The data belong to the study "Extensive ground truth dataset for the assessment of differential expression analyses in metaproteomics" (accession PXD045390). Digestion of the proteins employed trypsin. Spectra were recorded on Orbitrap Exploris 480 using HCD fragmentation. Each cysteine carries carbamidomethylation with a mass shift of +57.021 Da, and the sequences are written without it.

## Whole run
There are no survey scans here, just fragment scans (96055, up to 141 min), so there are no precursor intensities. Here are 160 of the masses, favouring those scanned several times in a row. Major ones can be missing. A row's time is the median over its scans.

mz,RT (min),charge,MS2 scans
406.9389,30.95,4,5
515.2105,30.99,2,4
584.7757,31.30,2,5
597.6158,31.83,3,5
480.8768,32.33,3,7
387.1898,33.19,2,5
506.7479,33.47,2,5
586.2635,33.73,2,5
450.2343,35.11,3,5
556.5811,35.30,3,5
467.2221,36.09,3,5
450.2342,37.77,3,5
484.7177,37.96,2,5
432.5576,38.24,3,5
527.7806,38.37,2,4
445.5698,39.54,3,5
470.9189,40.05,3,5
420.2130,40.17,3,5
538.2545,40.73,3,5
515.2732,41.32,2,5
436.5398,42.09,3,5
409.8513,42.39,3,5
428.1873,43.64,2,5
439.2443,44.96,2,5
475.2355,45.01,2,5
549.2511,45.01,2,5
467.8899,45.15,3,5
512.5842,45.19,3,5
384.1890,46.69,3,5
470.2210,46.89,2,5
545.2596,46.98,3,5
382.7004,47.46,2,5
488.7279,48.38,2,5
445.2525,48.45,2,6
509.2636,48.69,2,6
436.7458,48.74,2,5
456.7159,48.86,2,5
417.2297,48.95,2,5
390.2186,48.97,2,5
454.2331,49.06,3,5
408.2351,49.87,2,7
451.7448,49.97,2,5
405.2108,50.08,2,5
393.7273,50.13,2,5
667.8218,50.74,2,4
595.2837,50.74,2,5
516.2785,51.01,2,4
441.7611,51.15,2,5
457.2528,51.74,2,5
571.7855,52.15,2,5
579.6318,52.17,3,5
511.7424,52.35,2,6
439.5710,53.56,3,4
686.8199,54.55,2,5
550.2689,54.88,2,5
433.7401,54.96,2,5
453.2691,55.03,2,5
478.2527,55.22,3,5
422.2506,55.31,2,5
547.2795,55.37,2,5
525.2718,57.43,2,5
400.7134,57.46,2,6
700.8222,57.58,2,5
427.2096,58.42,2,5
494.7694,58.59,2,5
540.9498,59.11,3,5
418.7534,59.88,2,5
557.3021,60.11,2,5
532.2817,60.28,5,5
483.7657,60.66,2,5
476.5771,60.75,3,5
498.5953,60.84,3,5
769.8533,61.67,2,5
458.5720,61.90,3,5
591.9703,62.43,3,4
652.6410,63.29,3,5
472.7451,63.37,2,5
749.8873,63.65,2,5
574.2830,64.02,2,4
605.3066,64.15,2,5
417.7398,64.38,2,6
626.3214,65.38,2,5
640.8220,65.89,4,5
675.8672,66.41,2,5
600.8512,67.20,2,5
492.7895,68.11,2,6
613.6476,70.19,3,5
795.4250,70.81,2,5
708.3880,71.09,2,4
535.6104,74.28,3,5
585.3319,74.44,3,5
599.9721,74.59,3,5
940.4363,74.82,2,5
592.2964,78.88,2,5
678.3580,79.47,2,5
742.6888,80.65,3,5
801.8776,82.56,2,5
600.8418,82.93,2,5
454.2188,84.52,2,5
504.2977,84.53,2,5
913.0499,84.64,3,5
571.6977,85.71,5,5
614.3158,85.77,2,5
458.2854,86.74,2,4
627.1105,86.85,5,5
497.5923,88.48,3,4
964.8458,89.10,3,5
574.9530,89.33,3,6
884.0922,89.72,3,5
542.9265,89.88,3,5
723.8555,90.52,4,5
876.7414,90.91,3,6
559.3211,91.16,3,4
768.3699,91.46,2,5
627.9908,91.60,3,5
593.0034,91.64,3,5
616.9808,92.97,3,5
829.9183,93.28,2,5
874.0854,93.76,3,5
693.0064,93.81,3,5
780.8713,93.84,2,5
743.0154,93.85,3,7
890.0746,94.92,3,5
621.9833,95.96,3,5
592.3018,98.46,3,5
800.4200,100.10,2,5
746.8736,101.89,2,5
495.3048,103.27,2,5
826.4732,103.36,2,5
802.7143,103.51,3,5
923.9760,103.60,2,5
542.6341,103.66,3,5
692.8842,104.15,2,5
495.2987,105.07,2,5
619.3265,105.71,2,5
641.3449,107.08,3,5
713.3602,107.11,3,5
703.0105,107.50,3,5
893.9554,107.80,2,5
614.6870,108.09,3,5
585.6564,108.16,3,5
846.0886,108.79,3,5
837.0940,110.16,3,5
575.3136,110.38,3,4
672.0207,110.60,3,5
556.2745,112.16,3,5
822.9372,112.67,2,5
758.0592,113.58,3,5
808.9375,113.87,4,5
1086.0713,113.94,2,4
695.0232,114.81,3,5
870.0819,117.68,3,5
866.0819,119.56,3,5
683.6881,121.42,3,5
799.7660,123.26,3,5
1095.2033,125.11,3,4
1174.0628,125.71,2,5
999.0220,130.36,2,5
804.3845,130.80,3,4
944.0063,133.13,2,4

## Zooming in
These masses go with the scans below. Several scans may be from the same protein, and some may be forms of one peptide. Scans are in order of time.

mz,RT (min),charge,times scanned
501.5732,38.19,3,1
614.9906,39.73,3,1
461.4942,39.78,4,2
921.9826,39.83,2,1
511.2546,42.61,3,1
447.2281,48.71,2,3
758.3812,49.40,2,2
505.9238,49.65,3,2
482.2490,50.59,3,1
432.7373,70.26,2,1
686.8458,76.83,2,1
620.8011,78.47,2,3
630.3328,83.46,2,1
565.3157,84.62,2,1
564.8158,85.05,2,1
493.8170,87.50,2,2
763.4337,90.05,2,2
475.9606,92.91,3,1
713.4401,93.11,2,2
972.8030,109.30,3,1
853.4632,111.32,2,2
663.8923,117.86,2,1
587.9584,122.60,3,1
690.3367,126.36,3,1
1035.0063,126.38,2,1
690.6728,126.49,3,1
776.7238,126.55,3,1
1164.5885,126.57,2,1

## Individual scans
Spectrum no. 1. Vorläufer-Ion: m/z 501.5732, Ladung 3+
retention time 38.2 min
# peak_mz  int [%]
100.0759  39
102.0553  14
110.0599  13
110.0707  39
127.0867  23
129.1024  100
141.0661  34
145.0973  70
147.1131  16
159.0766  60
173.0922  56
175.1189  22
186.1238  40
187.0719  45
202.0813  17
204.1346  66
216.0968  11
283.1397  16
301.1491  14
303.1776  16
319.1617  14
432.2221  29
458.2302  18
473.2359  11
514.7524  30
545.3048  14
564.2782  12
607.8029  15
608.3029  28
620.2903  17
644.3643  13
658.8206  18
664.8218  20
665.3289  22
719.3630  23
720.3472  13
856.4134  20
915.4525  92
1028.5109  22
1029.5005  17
Match: GETDGKPGSEIEAGR
How sure: near certain
Alternative assignments: -
Annotated peaks: 102.0553 -> imm(E); 159.0766 -> a2; 175.1189 -> y1; 187.0719 -> b2; 301.1491 -> internal-DGK; 303.1776 -> y3; 432.2221 -> y4; 458.2302 -> y9++; 545.3048 -> y5; 608.3029 -> y12++; 658.8206 -> y13++; 915.4525 -> y9

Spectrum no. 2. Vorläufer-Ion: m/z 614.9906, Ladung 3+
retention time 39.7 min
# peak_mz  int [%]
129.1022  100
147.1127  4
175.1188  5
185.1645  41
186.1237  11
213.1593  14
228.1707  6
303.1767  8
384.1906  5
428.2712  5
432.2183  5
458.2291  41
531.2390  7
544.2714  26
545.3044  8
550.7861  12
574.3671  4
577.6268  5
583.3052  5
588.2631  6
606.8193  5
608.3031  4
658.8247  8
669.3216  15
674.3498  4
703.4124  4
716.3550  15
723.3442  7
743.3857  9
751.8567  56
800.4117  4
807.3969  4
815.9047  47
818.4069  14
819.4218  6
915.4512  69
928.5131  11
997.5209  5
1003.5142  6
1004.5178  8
Relative to scan 1, the neutral mass is about 340.25 Da heavier. Recurring here: that scan's y1, y3, y4, y5, y9, y9++, y12++ and y13++.
Match: LVKGETDGKPGSEIEAGR
How sure: near certain
Alternative assignments: -
Annotated peaks: 175.1188 -> y1; 185.1645 -> a2; 186.1237 -> internal-KG; 213.1593 -> b2; 228.1707 -> internal-VK; 303.1767 -> y3; 432.2183 -> y4; 458.2291 -> y9++; 544.2714 -> y16+++; 545.3044 -> y5; 550.7861 -> y11++; 608.3031 -> y12++; 658.8247 -> y13++; 674.3498 -> y6; 723.3442 -> y14++; 743.3857 -> b7; 751.8567 -> y15++; 800.4117 -> b8; 807.3969 -> y16-NH3++; 815.9047 -> y16++; 818.4069 -> y8; 915.4512 -> y9; 928.5131 -> b9

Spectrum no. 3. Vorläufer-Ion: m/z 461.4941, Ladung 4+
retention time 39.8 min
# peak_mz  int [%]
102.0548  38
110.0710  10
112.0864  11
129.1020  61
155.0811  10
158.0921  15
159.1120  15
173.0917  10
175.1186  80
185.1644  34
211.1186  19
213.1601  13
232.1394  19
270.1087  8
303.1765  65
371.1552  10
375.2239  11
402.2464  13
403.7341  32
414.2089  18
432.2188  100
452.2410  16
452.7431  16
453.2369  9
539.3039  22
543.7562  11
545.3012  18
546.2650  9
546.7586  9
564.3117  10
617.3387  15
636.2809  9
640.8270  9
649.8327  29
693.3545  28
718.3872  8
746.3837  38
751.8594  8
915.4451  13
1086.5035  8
The same neutral mass as scan 2, at another charge and at about the same time. Shared peaks include scan 2's b2, y1, y3, y4, y5, y9 and y15++.
Match: LVKGETDGKPGSEIEAGR
How sure: very likely
Alternative assignments: -
Annotated peaks: 102.0548 -> imm(E); 112.0864 -> imm(R-NH3); 155.0811 -> internal-PG; 158.0921 -> y1-NH3; 175.1186 -> y1; 185.1644 -> a2; 213.1601 -> b2; 232.1394 -> y2; 303.1765 -> y3; 371.1552 -> internal-PGSE; 414.2089 -> y4-H2O; 432.2188 -> y4; 545.3012 -> y5; 640.8270 -> b13-H2O++; 649.8327 -> b13++; 751.8594 -> y15++; 915.4451 -> y9

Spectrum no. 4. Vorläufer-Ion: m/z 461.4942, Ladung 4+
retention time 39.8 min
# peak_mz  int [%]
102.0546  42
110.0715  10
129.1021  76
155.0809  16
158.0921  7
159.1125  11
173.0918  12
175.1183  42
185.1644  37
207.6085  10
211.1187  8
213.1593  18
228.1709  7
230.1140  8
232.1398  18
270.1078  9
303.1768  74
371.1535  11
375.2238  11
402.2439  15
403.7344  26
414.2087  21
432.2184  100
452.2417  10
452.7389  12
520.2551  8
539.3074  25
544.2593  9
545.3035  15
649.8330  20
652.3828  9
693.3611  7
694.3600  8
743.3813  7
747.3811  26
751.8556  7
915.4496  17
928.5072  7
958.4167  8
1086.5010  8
The same precursor as scan 3 and at about the same time. Shared peaks include that scan's b13++, y1, y2, y3, y4, y5, y9 and y15++.
Match: LVKGETDGKPGSEIEAGR
How sure: near certain
Alternative assignments: -
Annotated peaks: 102.0546 -> imm(E); 155.0809 -> internal-PG; 158.0921 -> y1-NH3; 175.1183 -> y1; 185.1644 -> a2; 207.6085 -> y4-H2O++; 213.1593 -> b2; 228.1709 -> internal-VK; 232.1398 -> y2; 303.1768 -> y3; 371.1535 -> internal-PGSE; 414.2087 -> y4-H2O; 432.2184 -> y4; 545.3035 -> y5; 649.8330 -> b13++; 751.8556 -> y15++; 915.4496 -> y9; 928.5072 -> b9

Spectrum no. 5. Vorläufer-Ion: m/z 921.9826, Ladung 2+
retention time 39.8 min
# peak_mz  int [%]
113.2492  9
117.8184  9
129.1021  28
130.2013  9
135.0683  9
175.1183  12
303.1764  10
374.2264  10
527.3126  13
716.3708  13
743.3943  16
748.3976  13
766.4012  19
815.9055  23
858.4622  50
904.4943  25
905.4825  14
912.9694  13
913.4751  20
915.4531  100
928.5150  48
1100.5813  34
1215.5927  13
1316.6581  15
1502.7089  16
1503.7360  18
The same neutral mass as scan 2, at another charge and at about the same time. Recurring here: scan 2's b7, b9, y1, y3, y9 and y16++.
Match: LVKGETDGKPGSEIEAGR
How sure: very likely
Alternative assignments: -
Annotated peaks: 175.1183 -> y1; 303.1764 -> y3; 527.3126 -> b5; 743.3943 -> b7; 815.9055 -> y16++; 912.9694 -> prec-H2O++; 913.4751 -> prec-NH3++; 915.4531 -> y9; 928.5150 -> b9; 1100.5813 -> y11; 1215.5927 -> y12; 1316.6581 -> y13; 1502.7089 -> y15

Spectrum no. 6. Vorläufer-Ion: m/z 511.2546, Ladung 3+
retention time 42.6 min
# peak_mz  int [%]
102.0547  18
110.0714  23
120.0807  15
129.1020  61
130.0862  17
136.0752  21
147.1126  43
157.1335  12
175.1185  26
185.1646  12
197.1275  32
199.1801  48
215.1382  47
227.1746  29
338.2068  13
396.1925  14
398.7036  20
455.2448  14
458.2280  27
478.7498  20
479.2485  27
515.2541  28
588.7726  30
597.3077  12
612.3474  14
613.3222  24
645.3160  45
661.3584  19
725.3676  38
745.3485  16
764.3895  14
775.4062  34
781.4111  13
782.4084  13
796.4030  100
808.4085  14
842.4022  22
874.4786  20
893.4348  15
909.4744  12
Match: EILM[Oxidation]QRPASDAER
How sure: very likely
Alternative assignments: -
Annotated peaks: 102.0547 -> a1; 175.1185 -> y1; 215.1382 -> a2; 338.2068 -> b3-H2O; 515.2541 -> y9++; 588.7726 -> y10++; 645.3160 -> y11++; 745.3485 -> y7

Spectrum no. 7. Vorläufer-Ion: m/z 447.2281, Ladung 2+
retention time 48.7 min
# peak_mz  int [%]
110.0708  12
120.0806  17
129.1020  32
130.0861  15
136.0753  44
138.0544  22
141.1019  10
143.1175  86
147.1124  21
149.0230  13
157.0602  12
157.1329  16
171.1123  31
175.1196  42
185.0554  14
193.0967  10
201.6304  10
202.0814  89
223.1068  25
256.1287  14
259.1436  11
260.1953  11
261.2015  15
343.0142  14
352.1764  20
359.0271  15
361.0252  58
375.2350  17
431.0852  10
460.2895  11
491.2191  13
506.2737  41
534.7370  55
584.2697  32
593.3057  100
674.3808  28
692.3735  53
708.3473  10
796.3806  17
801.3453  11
Match: SNVSMSLR
How sure: near certain
Alternative assignments: -
Annotated peaks: 175.1196 -> y1; 185.0554 -> b2-NH3; 202.0814 -> b2; 375.2350 -> y3; 506.2737 -> y4; 593.3057 -> y5; 692.3735 -> y6

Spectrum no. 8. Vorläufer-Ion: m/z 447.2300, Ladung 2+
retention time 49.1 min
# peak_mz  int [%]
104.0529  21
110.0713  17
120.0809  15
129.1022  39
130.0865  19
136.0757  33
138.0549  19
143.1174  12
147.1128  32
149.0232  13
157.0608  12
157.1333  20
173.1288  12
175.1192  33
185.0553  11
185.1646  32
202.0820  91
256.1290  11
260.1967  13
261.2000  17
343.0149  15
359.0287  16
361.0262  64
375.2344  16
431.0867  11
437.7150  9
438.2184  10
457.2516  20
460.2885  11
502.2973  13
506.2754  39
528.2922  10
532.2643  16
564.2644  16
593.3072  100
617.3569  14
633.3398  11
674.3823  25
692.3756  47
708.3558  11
The same precursor as scan 7 and at about the same time. The peaks in common include scan 7's b2, y1, y3, y4, y5 and y6.
Match: SNVSMSLR
How sure: near certain
Alternative assignments: -
Annotated peaks: 104.0529 -> imm(M); 175.1192 -> y1; 185.0553 -> b2-NH3; 202.0820 -> b2; 375.2344 -> y3; 506.2754 -> y4; 593.3072 -> y5; 692.3756 -> y6

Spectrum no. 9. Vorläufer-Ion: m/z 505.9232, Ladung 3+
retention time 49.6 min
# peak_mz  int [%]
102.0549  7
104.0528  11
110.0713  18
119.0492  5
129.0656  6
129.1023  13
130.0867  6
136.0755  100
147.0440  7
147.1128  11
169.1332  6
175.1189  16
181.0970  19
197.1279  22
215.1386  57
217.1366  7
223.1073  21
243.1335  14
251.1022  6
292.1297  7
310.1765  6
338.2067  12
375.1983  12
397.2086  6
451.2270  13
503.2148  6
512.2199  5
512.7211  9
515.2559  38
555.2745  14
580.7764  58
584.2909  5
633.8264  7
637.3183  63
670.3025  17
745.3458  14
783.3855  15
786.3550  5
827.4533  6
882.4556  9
Relative to scan 6, this peptide measures about 15.99 Da lighter. The peaks in common include that scan's y1, y7 and y9++. Shifted by that mass, divided by the ion's charge: that scan's y10++ to 580.7764, y11++ to 637.3183.
Match: EILMQRPASDAER
How sure: near certain
Alternative assignments: -
Annotated peaks: 102.0549 -> a1; 104.0528 -> imm(M); 175.1189 -> y1; 215.1386 -> a2; 243.1335 -> b2; 338.2067 -> b3-H2O; 375.1983 -> y3; 451.2270 -> y8++; 515.2559 -> y9++; 580.7764 -> y10++; 637.3183 -> y11++; 745.3458 -> y7
Likely co-fragmented peptide: YQGGHNAGHTLVIDGTSYK/4 at m/z 505.25, with 147.1128 -> y1; 292.1297 -> b2; 310.1765 -> y2; 397.2086 -> y3; 555.2745 -> y5; 670.3025 -> y6; 783.3855 -> y7; 882.4556 -> y8

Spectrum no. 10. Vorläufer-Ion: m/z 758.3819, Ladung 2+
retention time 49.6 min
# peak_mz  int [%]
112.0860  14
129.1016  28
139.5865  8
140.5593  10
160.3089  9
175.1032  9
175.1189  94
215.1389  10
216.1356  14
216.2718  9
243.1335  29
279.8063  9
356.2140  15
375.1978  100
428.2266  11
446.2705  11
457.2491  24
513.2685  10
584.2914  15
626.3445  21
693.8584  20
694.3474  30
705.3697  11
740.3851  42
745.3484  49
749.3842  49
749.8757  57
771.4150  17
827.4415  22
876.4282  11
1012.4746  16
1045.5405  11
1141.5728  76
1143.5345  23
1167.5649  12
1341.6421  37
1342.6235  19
The same neutral mass as scan 9, in a different charge state and at about the same time. Shared peaks include scan 9's b2, y1, y3 and y7.
Match: EILMQRPASDAER
How sure: near certain
Alternative assignments: -
Annotated peaks: 112.0860 -> imm(R-NH3); 175.1189 -> y1; 215.1389 -> a2; 243.1335 -> b2; 356.2140 -> b3; 375.1978 -> y3; 693.8584 -> y12++; 745.3484 -> y7; 749.3842 -> prec-H2O++; 749.8757 -> prec-NH3++; 771.4150 -> b6; 1012.4746 -> y9-NH3; 1141.5728 -> b10; 1341.6421 -> b12

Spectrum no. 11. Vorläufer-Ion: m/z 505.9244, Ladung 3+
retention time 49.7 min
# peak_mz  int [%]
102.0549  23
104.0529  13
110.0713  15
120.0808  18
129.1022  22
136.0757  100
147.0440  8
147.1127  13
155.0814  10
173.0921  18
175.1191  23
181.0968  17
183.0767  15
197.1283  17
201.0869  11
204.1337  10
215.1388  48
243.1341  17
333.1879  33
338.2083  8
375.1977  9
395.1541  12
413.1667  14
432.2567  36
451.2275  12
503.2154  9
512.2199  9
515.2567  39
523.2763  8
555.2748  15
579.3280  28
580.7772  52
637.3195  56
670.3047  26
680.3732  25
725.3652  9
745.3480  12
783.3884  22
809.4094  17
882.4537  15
The same neutral mass as scan 10, at another charge and at about the same time. Shared peaks include that scan's b2, y1, y3 and y7.
Match: EILMQRPASDAER
How sure: near certain
Alternative assignments: -
Annotated peaks: 102.0549 -> a1; 104.0529 -> imm(M); 175.1191 -> y1; 215.1388 -> a2; 243.1341 -> b2; 338.2083 -> b3-H2O; 375.1977 -> y3; 451.2275 -> y8++; 515.2567 -> y9++; 580.7772 -> y10++; 637.3195 -> y11++; 745.3480 -> y7
Likely co-fragmented peptide: EAETFVSAR/2 at m/z 505.25, with 201.0869 -> b2; 333.1879 -> y3; 432.2567 -> y4; 579.3280 -> y5; 680.3732 -> y6; 809.4094 -> y7

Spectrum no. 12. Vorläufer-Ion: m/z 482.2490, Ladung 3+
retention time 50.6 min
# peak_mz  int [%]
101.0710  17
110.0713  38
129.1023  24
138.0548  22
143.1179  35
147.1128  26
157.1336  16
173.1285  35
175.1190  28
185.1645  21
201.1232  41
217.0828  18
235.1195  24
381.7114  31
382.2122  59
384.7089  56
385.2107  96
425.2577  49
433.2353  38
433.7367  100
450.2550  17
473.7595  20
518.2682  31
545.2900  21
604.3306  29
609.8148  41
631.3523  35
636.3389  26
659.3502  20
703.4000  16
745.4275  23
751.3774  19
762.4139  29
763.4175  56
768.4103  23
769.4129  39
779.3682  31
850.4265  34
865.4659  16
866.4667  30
Match: AAAVGSGVDVELGGSR
How sure: toss-up
Alternative assignments: -
Annotated peaks: 175.1190 -> y1

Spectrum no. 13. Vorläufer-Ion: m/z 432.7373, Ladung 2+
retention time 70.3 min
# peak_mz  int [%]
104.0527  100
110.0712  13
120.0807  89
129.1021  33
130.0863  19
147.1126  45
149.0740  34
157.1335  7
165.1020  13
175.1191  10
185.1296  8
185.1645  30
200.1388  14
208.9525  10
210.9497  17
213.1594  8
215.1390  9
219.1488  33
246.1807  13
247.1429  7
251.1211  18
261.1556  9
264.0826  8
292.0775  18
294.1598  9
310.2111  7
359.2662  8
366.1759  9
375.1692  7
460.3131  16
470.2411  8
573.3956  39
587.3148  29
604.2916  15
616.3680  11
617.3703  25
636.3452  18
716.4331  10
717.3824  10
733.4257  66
Match: MCLTLVK
How sure: near certain
Alternative assignments: -
Annotated peaks: 104.0527 -> imm(M); 129.1021 -> y1-H2O; 130.0863 -> y1-NH3; 147.1126 -> y1; 246.1807 -> y2; 264.0826 -> a2; 292.0775 -> b2; 359.2662 -> y3; 375.1692 -> internal-CLT; 460.3131 -> y4; 573.3956 -> y5; 733.4257 -> y6

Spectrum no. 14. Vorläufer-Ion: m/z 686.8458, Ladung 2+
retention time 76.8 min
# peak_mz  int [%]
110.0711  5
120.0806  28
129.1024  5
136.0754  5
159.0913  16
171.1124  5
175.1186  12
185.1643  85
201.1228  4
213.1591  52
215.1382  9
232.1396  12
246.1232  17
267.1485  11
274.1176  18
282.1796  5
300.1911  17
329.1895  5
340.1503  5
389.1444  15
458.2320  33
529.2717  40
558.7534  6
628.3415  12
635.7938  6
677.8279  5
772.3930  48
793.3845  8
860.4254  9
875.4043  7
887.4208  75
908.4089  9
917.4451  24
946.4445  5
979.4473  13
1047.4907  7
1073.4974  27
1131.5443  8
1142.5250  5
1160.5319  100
Match: VISWDSGVAPEGR
How sure: near certain
Alternative assignments: -
Annotated peaks: 159.0913 -> imm(W); 171.1124 -> internal-VA; 175.1186 -> y1; 185.1643 -> a2; 201.1228 -> internal-IS; 213.1591 -> b2; 232.1396 -> y2; 246.1232 -> internal-SW-CO; 274.1176 -> internal-SW; 282.1796 -> b3-H2O; 300.1911 -> b3; 389.1444 -> internal-SWD; 458.2320 -> y4; 529.2717 -> y5; 628.3415 -> y6; 772.3930 -> y8; 887.4208 -> y9; 1073.4974 -> y10; 1142.5250 -> y11-H2O; 1160.5319 -> y11

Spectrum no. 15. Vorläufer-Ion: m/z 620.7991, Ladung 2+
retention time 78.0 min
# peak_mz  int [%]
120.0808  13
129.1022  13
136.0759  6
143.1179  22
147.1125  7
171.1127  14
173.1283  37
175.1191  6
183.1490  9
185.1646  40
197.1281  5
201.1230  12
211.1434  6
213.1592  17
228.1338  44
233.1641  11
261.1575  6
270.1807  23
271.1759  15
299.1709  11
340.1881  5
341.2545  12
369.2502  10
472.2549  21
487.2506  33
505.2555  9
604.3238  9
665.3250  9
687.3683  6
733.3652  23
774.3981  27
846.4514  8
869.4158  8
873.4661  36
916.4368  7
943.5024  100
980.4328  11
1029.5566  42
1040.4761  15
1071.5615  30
Match: SLGNGFFDAANK
How sure: very likely
Alternative assignments: -
Annotated peaks: 120.0808 -> imm(F); 129.1022 -> y1-H2O; 147.1125 -> y1; 173.1283 -> a2; 201.1230 -> b2; 261.1575 -> y2; 665.3250 -> y6; 869.4158 -> y8; 1040.4761 -> y10
Likely co-fragmented peptide: AVGAPIEVAGMAR/2 at m/z 621.33, with 171.1127 -> b2; 175.1191 -> y1; 228.1338 -> b3; 299.1709 -> b4; 505.2555 -> y5; 604.3238 -> y6; 733.3652 -> y7; 846.4514 -> y8; 943.5024 -> y9; 1071.5615 -> y11

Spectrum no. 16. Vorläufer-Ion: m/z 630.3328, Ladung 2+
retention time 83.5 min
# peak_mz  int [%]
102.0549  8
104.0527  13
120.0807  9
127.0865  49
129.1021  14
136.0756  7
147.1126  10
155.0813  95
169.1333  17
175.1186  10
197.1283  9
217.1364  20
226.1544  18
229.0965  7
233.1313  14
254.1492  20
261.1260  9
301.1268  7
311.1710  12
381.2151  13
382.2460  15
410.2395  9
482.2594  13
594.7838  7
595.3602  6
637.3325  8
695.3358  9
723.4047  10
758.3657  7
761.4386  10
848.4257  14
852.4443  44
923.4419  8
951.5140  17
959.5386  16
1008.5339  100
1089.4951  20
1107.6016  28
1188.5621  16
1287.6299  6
Match: no peptide assigned

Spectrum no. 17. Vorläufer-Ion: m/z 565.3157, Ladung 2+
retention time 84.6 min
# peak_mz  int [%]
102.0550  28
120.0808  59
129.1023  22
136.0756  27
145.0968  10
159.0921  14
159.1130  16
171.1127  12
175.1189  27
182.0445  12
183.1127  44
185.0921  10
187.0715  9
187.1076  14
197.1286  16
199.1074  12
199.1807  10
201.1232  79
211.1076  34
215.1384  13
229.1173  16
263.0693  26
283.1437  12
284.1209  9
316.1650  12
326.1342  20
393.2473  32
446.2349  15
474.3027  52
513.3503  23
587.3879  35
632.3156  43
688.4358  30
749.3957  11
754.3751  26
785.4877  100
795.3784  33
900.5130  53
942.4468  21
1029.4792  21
Match: EVDPTLSVLR selected as M+1
How sure: near certain
Alternative assignments: -
Annotated peaks: 102.0550 -> a1; 159.1130 -> internal-SV-CO; 171.1127 -> internal-PT-CO; 175.1189 -> y1; 187.1076 -> internal-SV; 197.1286 -> internal-TL-H2O; 199.1074 -> internal-PT; 201.1232 -> a2; 211.1076 -> b2-H2O; 215.1384 -> internal-TL; 229.1173 -> b2; 326.1342 -> b3-H2O; 393.2473 -> y7++; 474.3027 -> y4; 587.3879 -> y5; 688.4358 -> y6; 785.4877 -> y7; 900.5130 -> y8

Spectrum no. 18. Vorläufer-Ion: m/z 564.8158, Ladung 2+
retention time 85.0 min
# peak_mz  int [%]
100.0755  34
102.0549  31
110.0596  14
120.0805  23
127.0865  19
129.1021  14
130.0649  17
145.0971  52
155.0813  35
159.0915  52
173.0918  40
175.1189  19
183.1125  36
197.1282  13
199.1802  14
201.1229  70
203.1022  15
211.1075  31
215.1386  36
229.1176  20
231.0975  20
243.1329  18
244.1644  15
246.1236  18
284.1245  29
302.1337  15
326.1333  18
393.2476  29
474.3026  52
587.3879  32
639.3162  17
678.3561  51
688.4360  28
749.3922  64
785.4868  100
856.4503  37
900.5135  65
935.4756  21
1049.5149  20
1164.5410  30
Match: EVDPTLSVLR
How sure: near certain
Alternative assignments: -
Annotated peaks: 102.0549 -> a1; 175.1189 -> y1; 201.1229 -> a2; 211.1075 -> b2-H2O; 229.1176 -> b2; 326.1333 -> b3-H2O; 393.2476 -> y7++; 474.3026 -> y4; 587.3879 -> y5; 688.4360 -> y6; 785.4868 -> y7; 900.5135 -> y8
Likely co-fragmented peptide: ATEILDNWADYRPK/3 at m/z 564.62, with 173.0918 -> b2; 244.1644 -> y2; 302.1337 -> b3; 678.3561 -> y5; 749.3922 -> y6; 935.4756 -> y7; 1049.5149 -> y8; 1164.5410 -> y9

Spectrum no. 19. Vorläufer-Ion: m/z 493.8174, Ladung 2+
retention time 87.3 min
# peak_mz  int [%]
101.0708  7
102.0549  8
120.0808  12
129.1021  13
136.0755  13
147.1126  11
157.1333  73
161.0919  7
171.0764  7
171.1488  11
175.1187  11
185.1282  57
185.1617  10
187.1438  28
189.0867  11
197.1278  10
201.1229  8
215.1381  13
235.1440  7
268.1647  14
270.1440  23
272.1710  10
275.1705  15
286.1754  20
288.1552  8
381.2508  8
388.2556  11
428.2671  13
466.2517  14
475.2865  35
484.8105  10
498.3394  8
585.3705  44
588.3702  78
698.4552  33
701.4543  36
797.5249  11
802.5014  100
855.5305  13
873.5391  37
Match: LATLLSLGAK
How sure: near certain
Alternative assignments: -
Annotated peaks: 129.1021 -> y1-H2O; 147.1126 -> y1; 157.1333 -> a2; 185.1282 -> b2; 187.1438 -> internal-TL-CO; 197.1278 -> internal-TL-H2O; 201.1229 -> y2-NH3; 215.1381 -> internal-TL; 268.1647 -> b3-H2O; 275.1705 -> y3; 286.1754 -> b3; 381.2508 -> b4-H2O; 388.2556 -> y4; 428.2671 -> y9-H2O++; 475.2865 -> y5; 484.8105 -> prec-H2O++; 588.3702 -> y6; 701.4543 -> y7; 802.5014 -> y8; 855.5305 -> y9-H2O; 873.5391 -> y9
Likely co-fragmented peptide: STVISLIPR/2 at m/z 493.30, with 175.1187 -> y1; 189.0867 -> b2; 272.1710 -> y2; 288.1552 -> b3; 498.3394 -> y4; 585.3705 -> y5; 698.4552 -> y6; 797.5249 -> y7

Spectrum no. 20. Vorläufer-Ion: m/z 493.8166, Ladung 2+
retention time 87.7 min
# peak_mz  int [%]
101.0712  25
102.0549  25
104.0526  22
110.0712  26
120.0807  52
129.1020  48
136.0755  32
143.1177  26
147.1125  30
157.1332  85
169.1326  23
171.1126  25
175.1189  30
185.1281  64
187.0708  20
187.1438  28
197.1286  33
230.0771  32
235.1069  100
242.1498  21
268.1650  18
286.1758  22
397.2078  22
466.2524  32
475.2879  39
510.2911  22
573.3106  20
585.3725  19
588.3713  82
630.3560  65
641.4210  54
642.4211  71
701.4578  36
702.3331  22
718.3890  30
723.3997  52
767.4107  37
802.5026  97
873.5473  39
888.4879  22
Same precursor as scan 19 and at about the same time. Recurring here: scan 19's b2, b3, y1, y5, y6, y7, y8 and y9.
Match: LATLLSLGAK
How sure: near certain
Alternative assignments: -
Annotated peaks: 129.1020 -> y1-H2O; 147.1125 -> y1; 157.1332 -> a2; 185.1281 -> b2; 242.1498 -> internal-LGA; 268.1650 -> b3-H2O; 286.1758 -> b3; 475.2879 -> y5; 588.3713 -> y6; 701.4578 -> y7; 802.5026 -> y8; 873.5473 -> y9

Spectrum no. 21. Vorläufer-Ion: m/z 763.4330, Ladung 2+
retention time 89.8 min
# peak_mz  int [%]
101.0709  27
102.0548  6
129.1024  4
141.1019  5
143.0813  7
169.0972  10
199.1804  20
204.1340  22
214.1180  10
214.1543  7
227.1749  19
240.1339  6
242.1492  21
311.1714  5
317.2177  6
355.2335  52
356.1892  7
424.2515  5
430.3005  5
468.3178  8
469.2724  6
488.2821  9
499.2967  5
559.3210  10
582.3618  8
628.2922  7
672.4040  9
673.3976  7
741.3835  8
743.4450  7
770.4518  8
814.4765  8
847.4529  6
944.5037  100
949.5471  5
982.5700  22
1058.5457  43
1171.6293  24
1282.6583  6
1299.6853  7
Match: ILQLNPSSNELIGK
How sure: near certain
Alternative assignments: -
Annotated peaks: 101.0709 -> imm(Q); 102.0548 -> imm(E); 129.1024 -> y1-H2O; 199.1804 -> a2; 204.1340 -> y2; 214.1543 -> internal-LQ-CO; 227.1749 -> b2; 242.1492 -> internal-LQ; 317.2177 -> y3; 355.2335 -> b3; 356.1892 -> internal-QLN; 430.3005 -> y4; 468.3178 -> b4; 582.3618 -> b5; 628.2922 -> internal-PSSNEL; 847.4529 -> y8; 944.5037 -> y9; 1058.5457 -> y10; 1171.6293 -> y11; 1282.6583 -> y12-NH3; 1299.6853 -> y12
Likely co-fragmented peptide: AAALETASADTTAEPAAALAGAGGVK/3 at m/z 762.39, with 143.0813 -> b2; 214.1180 -> b3; 488.2821 -> y6; 559.3210 -> y7; 672.4040 -> y8; 743.4450 -> y9; 814.4765 -> y10; 982.5700 -> y12

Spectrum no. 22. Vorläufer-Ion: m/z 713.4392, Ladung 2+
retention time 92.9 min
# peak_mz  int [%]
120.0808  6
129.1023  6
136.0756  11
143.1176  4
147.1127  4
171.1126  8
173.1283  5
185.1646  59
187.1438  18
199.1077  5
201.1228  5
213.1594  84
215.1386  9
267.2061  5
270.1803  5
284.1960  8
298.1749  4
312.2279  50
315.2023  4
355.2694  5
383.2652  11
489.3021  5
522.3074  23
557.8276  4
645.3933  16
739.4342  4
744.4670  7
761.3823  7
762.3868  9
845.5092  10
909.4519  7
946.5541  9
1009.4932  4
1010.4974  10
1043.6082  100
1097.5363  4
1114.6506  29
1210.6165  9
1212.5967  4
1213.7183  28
Match: VIVAPTTVGVLAASK
How sure: near certain
Alternative assignments: -
Annotated peaks: 129.1023 -> y1-H2O; 143.1176 -> internal-VA-CO; 147.1127 -> y1; 171.1126 -> internal-VA; 173.1283 -> internal-TV-CO; 185.1646 -> a2; 199.1077 -> internal-PT; 201.1228 -> internal-TV; 213.1594 -> b2; 270.1803 -> internal-GVL; 284.1960 -> internal-IVA; 312.2279 -> b3; 355.2694 -> a4; 383.2652 -> b4; 489.3021 -> y5; 522.3074 -> y11++; 557.8276 -> y12++; 645.3933 -> y7; 744.4670 -> y8; 845.5092 -> y9; 946.5541 -> y10; 1043.6082 -> y11; 1114.6506 -> y12; 1213.7183 -> y13

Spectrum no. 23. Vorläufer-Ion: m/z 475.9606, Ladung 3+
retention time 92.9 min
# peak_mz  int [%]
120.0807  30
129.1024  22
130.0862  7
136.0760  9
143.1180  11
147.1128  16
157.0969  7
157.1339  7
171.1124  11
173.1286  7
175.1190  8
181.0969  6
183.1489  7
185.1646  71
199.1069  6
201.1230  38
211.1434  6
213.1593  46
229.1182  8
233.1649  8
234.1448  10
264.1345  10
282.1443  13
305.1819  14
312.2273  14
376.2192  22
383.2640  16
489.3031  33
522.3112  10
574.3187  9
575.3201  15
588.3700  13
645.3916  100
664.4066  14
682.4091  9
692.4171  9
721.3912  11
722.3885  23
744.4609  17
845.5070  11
Same neutral mass as scan 22, in a different charge state and at about the same time. Shared peaks include that scan's b3, b4, y1, y5, y7, y8, y9 and y11++.
Match: VIVAPTTVGVLAASK
How sure: near certain
Alternative assignments: -
Annotated peaks: 129.1024 -> y1-H2O; 130.0862 -> y1-NH3; 143.1180 -> internal-VA-CO; 147.1128 -> y1; 157.0969 -> internal-VG; 171.1124 -> internal-VA; 173.1286 -> internal-TV-CO; 181.0969 -> internal-PT-H2O; 185.1646 -> a2; 199.1069 -> internal-PT; 201.1230 -> internal-TV; 213.1593 -> b2; 234.1448 -> y2; 305.1819 -> y3; 312.2273 -> b3; 376.2192 -> y4; 383.2640 -> b4; 489.3031 -> y5; 522.3112 -> y11++; 588.3700 -> y6; 645.3916 -> y7; 664.4066 -> b7-H2O; 682.4091 -> b7; 744.4609 -> y8; 845.5070 -> y9

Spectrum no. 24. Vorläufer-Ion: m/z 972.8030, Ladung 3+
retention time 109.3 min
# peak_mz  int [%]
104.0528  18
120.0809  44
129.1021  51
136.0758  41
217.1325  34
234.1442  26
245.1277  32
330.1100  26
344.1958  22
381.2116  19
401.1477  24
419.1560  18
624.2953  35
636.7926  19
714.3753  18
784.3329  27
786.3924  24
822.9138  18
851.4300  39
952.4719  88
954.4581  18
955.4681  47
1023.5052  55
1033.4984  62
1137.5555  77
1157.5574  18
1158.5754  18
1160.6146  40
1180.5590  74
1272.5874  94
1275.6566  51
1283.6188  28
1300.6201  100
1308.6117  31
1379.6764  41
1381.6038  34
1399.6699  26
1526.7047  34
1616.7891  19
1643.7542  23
Match: IKVGDNGEAAMADPFVYNATNIDQFSK selected as M+1
How sure: very likely
Alternative assignments: -
Annotated peaks: 104.0528 -> imm(M); 120.0809 -> imm(F); 129.1021 -> y1-H2O; 136.0758 -> imm(Y); 217.1325 -> internal-PF-CO; 234.1442 -> y2; 245.1277 -> internal-PF; 344.1958 -> internal-PFV; 381.2116 -> y3; 624.2953 -> y5; 636.7926 -> b13++; 851.4300 -> y7; 952.4719 -> y8; 955.4681 -> b10; 1023.5052 -> y9; 1137.5555 -> y10; 1157.5574 -> b12; 1272.5874 -> b13; 1300.6201 -> y11; 1399.6699 -> y12

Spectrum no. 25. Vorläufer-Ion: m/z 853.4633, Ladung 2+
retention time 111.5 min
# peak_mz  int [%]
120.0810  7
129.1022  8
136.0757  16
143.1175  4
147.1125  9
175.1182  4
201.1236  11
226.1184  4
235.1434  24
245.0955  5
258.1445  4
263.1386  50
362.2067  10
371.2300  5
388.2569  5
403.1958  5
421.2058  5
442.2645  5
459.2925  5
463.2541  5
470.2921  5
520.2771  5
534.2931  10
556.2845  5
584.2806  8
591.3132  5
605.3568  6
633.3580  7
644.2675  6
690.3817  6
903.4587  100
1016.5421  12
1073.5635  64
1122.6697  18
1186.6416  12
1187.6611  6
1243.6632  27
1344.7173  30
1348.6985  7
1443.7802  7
Match: VYVTGLGLPSEMAGAIK
How sure: near certain
Alternative assignments: -
Annotated peaks: 129.1022 -> y1-H2O; 136.0757 -> imm(Y); 147.1125 -> y1; 201.1236 -> internal-VT; 235.1434 -> a2; 258.1445 -> internal-VTG; 263.1386 -> b2; 362.2067 -> b3; 371.2300 -> y4-NH3; 388.2569 -> y4; 421.2058 -> internal-YVTG; 442.2645 -> y5-NH3; 459.2925 -> y5; 463.2541 -> b4; 520.2771 -> b5; 633.3580 -> b6; 690.3817 -> b7; 903.4587 -> y9; 1016.5421 -> y10; 1073.5635 -> y11; 1186.6416 -> y12; 1243.6632 -> y13; 1344.7173 -> y14; 1443.7802 -> y15

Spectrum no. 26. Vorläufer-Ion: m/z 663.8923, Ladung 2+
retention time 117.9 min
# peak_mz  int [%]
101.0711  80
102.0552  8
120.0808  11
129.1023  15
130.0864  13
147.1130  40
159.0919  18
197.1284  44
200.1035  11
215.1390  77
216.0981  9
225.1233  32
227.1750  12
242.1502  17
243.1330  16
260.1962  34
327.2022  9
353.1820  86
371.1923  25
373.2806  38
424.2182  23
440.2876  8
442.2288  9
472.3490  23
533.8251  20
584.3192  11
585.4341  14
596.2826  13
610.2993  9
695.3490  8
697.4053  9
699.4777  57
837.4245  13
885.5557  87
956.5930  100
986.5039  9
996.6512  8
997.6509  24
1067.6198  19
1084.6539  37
Match: ELQAWNLVILK
How sure: likely
Alternative assignments: ELQAWNLVLLK (long shot)
Leucine and isoleucine cannot be told apart here.
Annotated peaks for the leading candidate: 101.0711 -> imm(Q); 102.0552 -> a1; 129.1023 -> y1-H2O; 130.0864 -> y1-NH3; 147.1130 -> y1; 159.0919 -> imm(W); 200.1035 -> internal-QA; 215.1390 -> a2; 225.1233 -> b2-H2O; 227.1750 -> internal-IL; 242.1502 -> internal-LQ; 243.1330 -> b2; 260.1962 -> y2; 327.2022 -> internal-NLV; 353.1820 -> b3-H2O; 371.1923 -> b3; 373.2806 -> y3; 424.2182 -> b4-H2O; 440.2876 -> internal-NLVI; 442.2288 -> b4; 472.3490 -> y4; 585.4341 -> y5; 610.2993 -> b5-H2O; 699.4777 -> y6; 837.4245 -> b7-H2O; 885.5557 -> y7; 956.5930 -> y8; 1067.6198 -> y9-NH3; 1084.6539 -> y9

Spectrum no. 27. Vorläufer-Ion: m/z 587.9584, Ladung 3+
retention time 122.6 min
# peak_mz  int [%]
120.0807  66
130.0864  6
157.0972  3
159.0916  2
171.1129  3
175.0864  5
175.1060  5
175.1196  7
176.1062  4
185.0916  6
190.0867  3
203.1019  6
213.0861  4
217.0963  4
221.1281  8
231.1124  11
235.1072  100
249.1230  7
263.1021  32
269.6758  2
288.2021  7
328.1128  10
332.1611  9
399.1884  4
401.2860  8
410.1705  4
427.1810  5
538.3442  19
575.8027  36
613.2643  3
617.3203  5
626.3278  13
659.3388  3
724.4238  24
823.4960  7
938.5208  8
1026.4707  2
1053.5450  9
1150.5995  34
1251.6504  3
Match: DFFTTPDDVWHILR
How sure: near certain
Alternative assignments: -
Annotated peaks: 120.0807 -> imm(F); 159.0916 -> imm(W); 175.1060 -> internal-TT-CO; 175.1196 -> y1; 185.0916 -> internal-PD-CO; 203.1019 -> internal-TT; 213.0861 -> internal-PD; 221.1281 -> internal-FT-CO; 231.1124 -> internal-FT-H2O; 235.1072 -> a2; 249.1230 -> internal-FT; 263.1021 -> b2; 269.6758 -> y4++; 288.2021 -> y2; 328.1128 -> internal-PDD; 401.2860 -> y3; 410.1705 -> b3; 427.1810 -> internal-PDDV; 538.3442 -> y4; 575.8027 -> y9++; 613.2643 -> internal-PDDVW; 617.3203 -> y10-H2O++; 626.3278 -> y10++; 724.4238 -> y5; 823.4960 -> y6; 938.5208 -> y7; 1053.5450 -> y8; 1150.5995 -> y9; 1251.6504 -> y10

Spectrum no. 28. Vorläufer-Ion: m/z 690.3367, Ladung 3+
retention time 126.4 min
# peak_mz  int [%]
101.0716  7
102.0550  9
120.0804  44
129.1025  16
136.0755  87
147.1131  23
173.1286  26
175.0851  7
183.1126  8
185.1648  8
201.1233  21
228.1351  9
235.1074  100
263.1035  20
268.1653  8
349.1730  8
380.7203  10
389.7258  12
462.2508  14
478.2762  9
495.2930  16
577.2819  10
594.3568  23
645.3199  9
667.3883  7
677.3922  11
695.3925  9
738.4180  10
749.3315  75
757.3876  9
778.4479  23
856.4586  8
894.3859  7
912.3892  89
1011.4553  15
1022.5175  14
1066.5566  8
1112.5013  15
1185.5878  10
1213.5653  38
Match: DFPGLNLVTTVYGDDLSDK
How sure: near certain
Alternative assignments: -
Annotated peaks: 120.0804 -> imm(F); 129.1025 -> y1-H2O; 136.0755 -> imm(Y); 147.1131 -> y1; 173.1286 -> internal-VT-CO; 183.1126 -> internal-VT-H2O; 201.1233 -> internal-VT; 228.1351 -> internal-LN; 235.1074 -> a2; 263.1035 -> b2; 268.1653 -> internal-PGL; 349.1730 -> y3; 462.2508 -> y4; 495.2930 -> internal-PGLNL; 577.2819 -> y5; 594.3568 -> internal-PGLNLV; 749.3315 -> y7; 757.3876 -> b7; 856.4586 -> b8; 894.3859 -> y8-H2O; 912.3892 -> y8; 1011.4553 -> y9; 1112.5013 -> y10; 1213.5653 -> y11

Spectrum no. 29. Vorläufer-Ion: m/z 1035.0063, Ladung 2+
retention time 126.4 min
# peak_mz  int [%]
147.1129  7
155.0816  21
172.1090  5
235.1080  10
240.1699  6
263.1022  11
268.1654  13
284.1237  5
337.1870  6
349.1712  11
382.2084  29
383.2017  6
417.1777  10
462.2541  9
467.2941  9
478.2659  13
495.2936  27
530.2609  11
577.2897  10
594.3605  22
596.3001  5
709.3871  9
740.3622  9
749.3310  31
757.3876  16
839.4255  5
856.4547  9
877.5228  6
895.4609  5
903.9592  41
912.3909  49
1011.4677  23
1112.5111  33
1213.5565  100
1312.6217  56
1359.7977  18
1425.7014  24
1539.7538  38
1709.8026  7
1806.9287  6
Same neutral mass as scan 28, at another charge and at about the same time. The peaks in common include scan 28's y1, y3, y4, y7, y8, y9, y10 and y11.
Match: DFPGLNLVTTVYGDDLSDK
How sure: near certain
Alternative assignments: -
Annotated peaks: 147.1129 -> y1; 155.0816 -> internal-PG; 235.1080 -> a2; 263.1022 -> b2; 268.1654 -> internal-PGL; 349.1712 -> y3; 382.2084 -> internal-PGLN; 417.1777 -> b4; 462.2541 -> y4; 495.2936 -> internal-PGLNL; 530.2609 -> b5; 594.3605 -> internal-PGLNLV; 740.3622 -> b7-NH3; 749.3310 -> y7; 757.3876 -> b7; 839.4255 -> b8-NH3; 856.4547 -> b8; 903.9592 -> y17++; 912.3909 -> y8; 1011.4677 -> y9; 1112.5111 -> y10; 1213.5565 -> y11; 1312.6217 -> y12; 1425.7014 -> y13; 1539.7538 -> y14

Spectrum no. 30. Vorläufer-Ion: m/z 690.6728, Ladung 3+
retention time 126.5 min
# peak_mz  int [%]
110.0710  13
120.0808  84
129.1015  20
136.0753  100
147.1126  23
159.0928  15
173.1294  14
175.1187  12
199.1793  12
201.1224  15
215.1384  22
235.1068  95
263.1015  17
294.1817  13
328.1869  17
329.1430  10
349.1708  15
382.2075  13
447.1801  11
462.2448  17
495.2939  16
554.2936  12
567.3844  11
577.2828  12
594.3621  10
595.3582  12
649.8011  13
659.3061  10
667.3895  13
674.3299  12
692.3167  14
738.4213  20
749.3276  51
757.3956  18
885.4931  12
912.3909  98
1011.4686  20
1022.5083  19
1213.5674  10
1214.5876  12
Match: DFPGLNLVTTVYGDDLSDK selected as M+1
How sure: near certain
Alternative assignments: -
Annotated peaks: 120.0808 -> imm(F); 129.1015 -> y1-H2O; 136.0753 -> imm(Y); 147.1126 -> y1; 173.1294 -> internal-VT-CO; 201.1224 -> internal-VT; 235.1068 -> a2; 263.1015 -> b2; 349.1708 -> y3; 382.2075 -> internal-PGLN; 495.2939 -> internal-PGLNL; 577.2828 -> y5; 594.3621 -> internal-PGLNLV; 692.3167 -> y6; 749.3276 -> y7; 757.3956 -> b7; 912.3909 -> y8; 1011.4686 -> y9; 1213.5674 -> y11

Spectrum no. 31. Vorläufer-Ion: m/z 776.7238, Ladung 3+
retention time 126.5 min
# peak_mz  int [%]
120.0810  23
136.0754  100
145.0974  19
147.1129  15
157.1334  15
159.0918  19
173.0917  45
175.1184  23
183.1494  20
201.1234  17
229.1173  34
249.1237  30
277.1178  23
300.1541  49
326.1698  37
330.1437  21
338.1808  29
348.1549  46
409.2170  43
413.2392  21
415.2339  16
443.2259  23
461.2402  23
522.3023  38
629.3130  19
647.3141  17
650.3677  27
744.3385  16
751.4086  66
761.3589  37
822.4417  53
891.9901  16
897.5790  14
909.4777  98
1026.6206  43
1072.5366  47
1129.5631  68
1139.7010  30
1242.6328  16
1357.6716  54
Match: EFAIWNPIDLGYSATQIAYR
How sure: near certain
Alternative assignments: -
Annotated peaks: 120.0810 -> imm(F); 136.0754 -> imm(Y); 145.0974 -> internal-AT-CO; 159.0918 -> imm(W); 173.0917 -> internal-AT; 175.1184 -> y1; 201.1234 -> internal-ID-CO; 229.1173 -> internal-ID; 249.1237 -> a2; 277.1178 -> b2; 326.1698 -> internal-PID; 330.1437 -> b3-H2O; 338.1808 -> y2; 348.1549 -> b3; 409.2170 -> y3; 443.2259 -> b4-H2O; 461.2402 -> b4; 522.3023 -> y4; 629.3130 -> b5-H2O; 647.3141 -> b5; 650.3677 -> y5; 744.3385 -> b6-NH3; 751.4086 -> y6; 761.3589 -> b6; 822.4417 -> y7; 909.4777 -> y8; 1072.5366 -> y9; 1129.5631 -> y10; 1242.6328 -> y11; 1357.6716 -> y12

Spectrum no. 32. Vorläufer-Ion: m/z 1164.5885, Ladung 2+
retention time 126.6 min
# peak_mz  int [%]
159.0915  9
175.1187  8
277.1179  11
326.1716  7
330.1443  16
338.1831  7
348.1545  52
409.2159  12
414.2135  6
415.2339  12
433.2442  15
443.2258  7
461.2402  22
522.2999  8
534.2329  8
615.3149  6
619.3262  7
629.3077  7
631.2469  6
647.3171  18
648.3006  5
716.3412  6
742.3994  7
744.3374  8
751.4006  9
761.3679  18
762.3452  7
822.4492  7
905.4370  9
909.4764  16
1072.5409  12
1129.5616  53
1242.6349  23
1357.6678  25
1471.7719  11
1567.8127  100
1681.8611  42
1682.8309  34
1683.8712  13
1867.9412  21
Same neutral mass as scan 31, in a different charge state and at about the same time. Recurring here: scan 31's y4, y6, y7, y8, y9, y10, y11 and y12.
Match: EFAIWNPIDLGYSATQIAYR
How sure: near certain
Alternative assignments: -
Annotated peaks: 159.0915 -> imm(W); 175.1187 -> y1; 277.1179 -> b2; 326.1716 -> internal-PID; 330.1443 -> b3-H2O; 338.1831 -> y2; 348.1545 -> b3; 409.2159 -> y3; 414.2135 -> internal-IWN; 433.2442 -> a4; 443.2258 -> b4-H2O; 461.2402 -> b4; 522.2999 -> y4; 619.3262 -> a5; 629.3077 -> b5-H2O; 647.3171 -> b5; 744.3374 -> b6-NH3; 751.4006 -> y6; 761.3679 -> b6; 822.4492 -> y7; 909.4764 -> y8; 1072.5409 -> y9; 1129.5616 -> y10; 1242.6349 -> y11; 1357.6678 -> y12; 1567.8127 -> y14; 1681.8611 -> y15; 1867.9412 -> y16

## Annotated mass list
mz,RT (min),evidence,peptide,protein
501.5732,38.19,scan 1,GETDGKPGSEIEAGR,rhaS
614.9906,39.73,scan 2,LVKGETDGKPGSEIEAGR,rhaS
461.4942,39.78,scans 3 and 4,LVKGETDGKPGSEIEAGR,rhaS
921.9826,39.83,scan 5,LVKGETDGKPGSEIEAGR,rhaS
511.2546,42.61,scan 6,EILM[Oxidation]QRPASDAER,Transcriptional regulator (Q1M8G7)
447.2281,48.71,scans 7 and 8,SNVSMSLR,Transcriptional regulator (Q1M8G7)
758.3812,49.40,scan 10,EILMQRPASDAER,Transcriptional regulator (Q1M8G7)
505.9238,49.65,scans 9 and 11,EILMQRPASDAER,Transcriptional regulator (Q1M8G7)
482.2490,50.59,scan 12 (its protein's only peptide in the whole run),AAAVGSGVDVELGGSR (only a guess),"Uncharacterized protein (A0A2K3DAV2), if the peptide is right (rests on one peptide)"
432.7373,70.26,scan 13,MCLTLVK,rhaS
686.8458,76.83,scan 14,VISWDSGVAPEGR,rhaS
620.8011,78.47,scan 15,SLGNGFFDAANK,rhaS
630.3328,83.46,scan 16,no label,-
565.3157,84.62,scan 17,EVDPTLSVLR selected as M+1,Transcriptional regulator (Q1M8G7)
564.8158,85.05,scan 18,EVDPTLSVLR,Transcriptional regulator (Q1M8G7)
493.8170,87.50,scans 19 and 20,LATLLSLGAK,Transcriptional regulator (Q1M8G7)
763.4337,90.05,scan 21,ILQLNPSSNELIGK,rhaS
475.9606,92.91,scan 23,VIVAPTTVGVLAASK,rhaS
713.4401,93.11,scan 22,VIVAPTTVGVLAASK,rhaS
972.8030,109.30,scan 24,IKVGDNGEAAMADPFVYNATNIDQFSK selected as M+1,rhaS
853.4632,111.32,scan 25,VYVTGLGLPSEMAGAIK,rhaS
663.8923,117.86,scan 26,ELQAWNLVILK (I or L uncertain),Transcriptional regulator (Q1M8G7)
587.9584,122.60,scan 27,DFFTTPDDVWHILR,Transcriptional regulator (Q1M8G7)
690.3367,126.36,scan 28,DFPGLNLVTTVYGDDLSDK,rhaS
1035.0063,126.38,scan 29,DFPGLNLVTTVYGDDLSDK,rhaS
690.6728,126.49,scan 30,DFPGLNLVTTVYGDDLSDK selected as M+1,rhaS
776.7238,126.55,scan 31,EFAIWNPIDLGYSATQIAYR,rhaS
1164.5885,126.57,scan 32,EFAIWNPIDLGYSATQIAYR,rhaS

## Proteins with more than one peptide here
- Scans 1, 2, 3, 4, 5, 13, 14, 15, 21, 22, 23, 24, 25, 28, 29, 30, 31 and 32: 11 peptides of Rhamnose periplasmic binding protein (rhaS, Q1M5X3, Rhizobium johnstonii). These scans cover residues 44-55, 121-154, 189-207, 224-238, 249-265, 271-308 and 312-338 of its 340 residues.
- Scans 6, 7, 8, 9, 10, 11, 17, 18, 19, 20, 26 and 27: 6 peptides of Transcriptional regulator (pRL90275, Q1M8G7, Rhizobium johnstonii). These scans cover residues 87-105, 113-126, 136-158 and 189-198 of its 224 residues.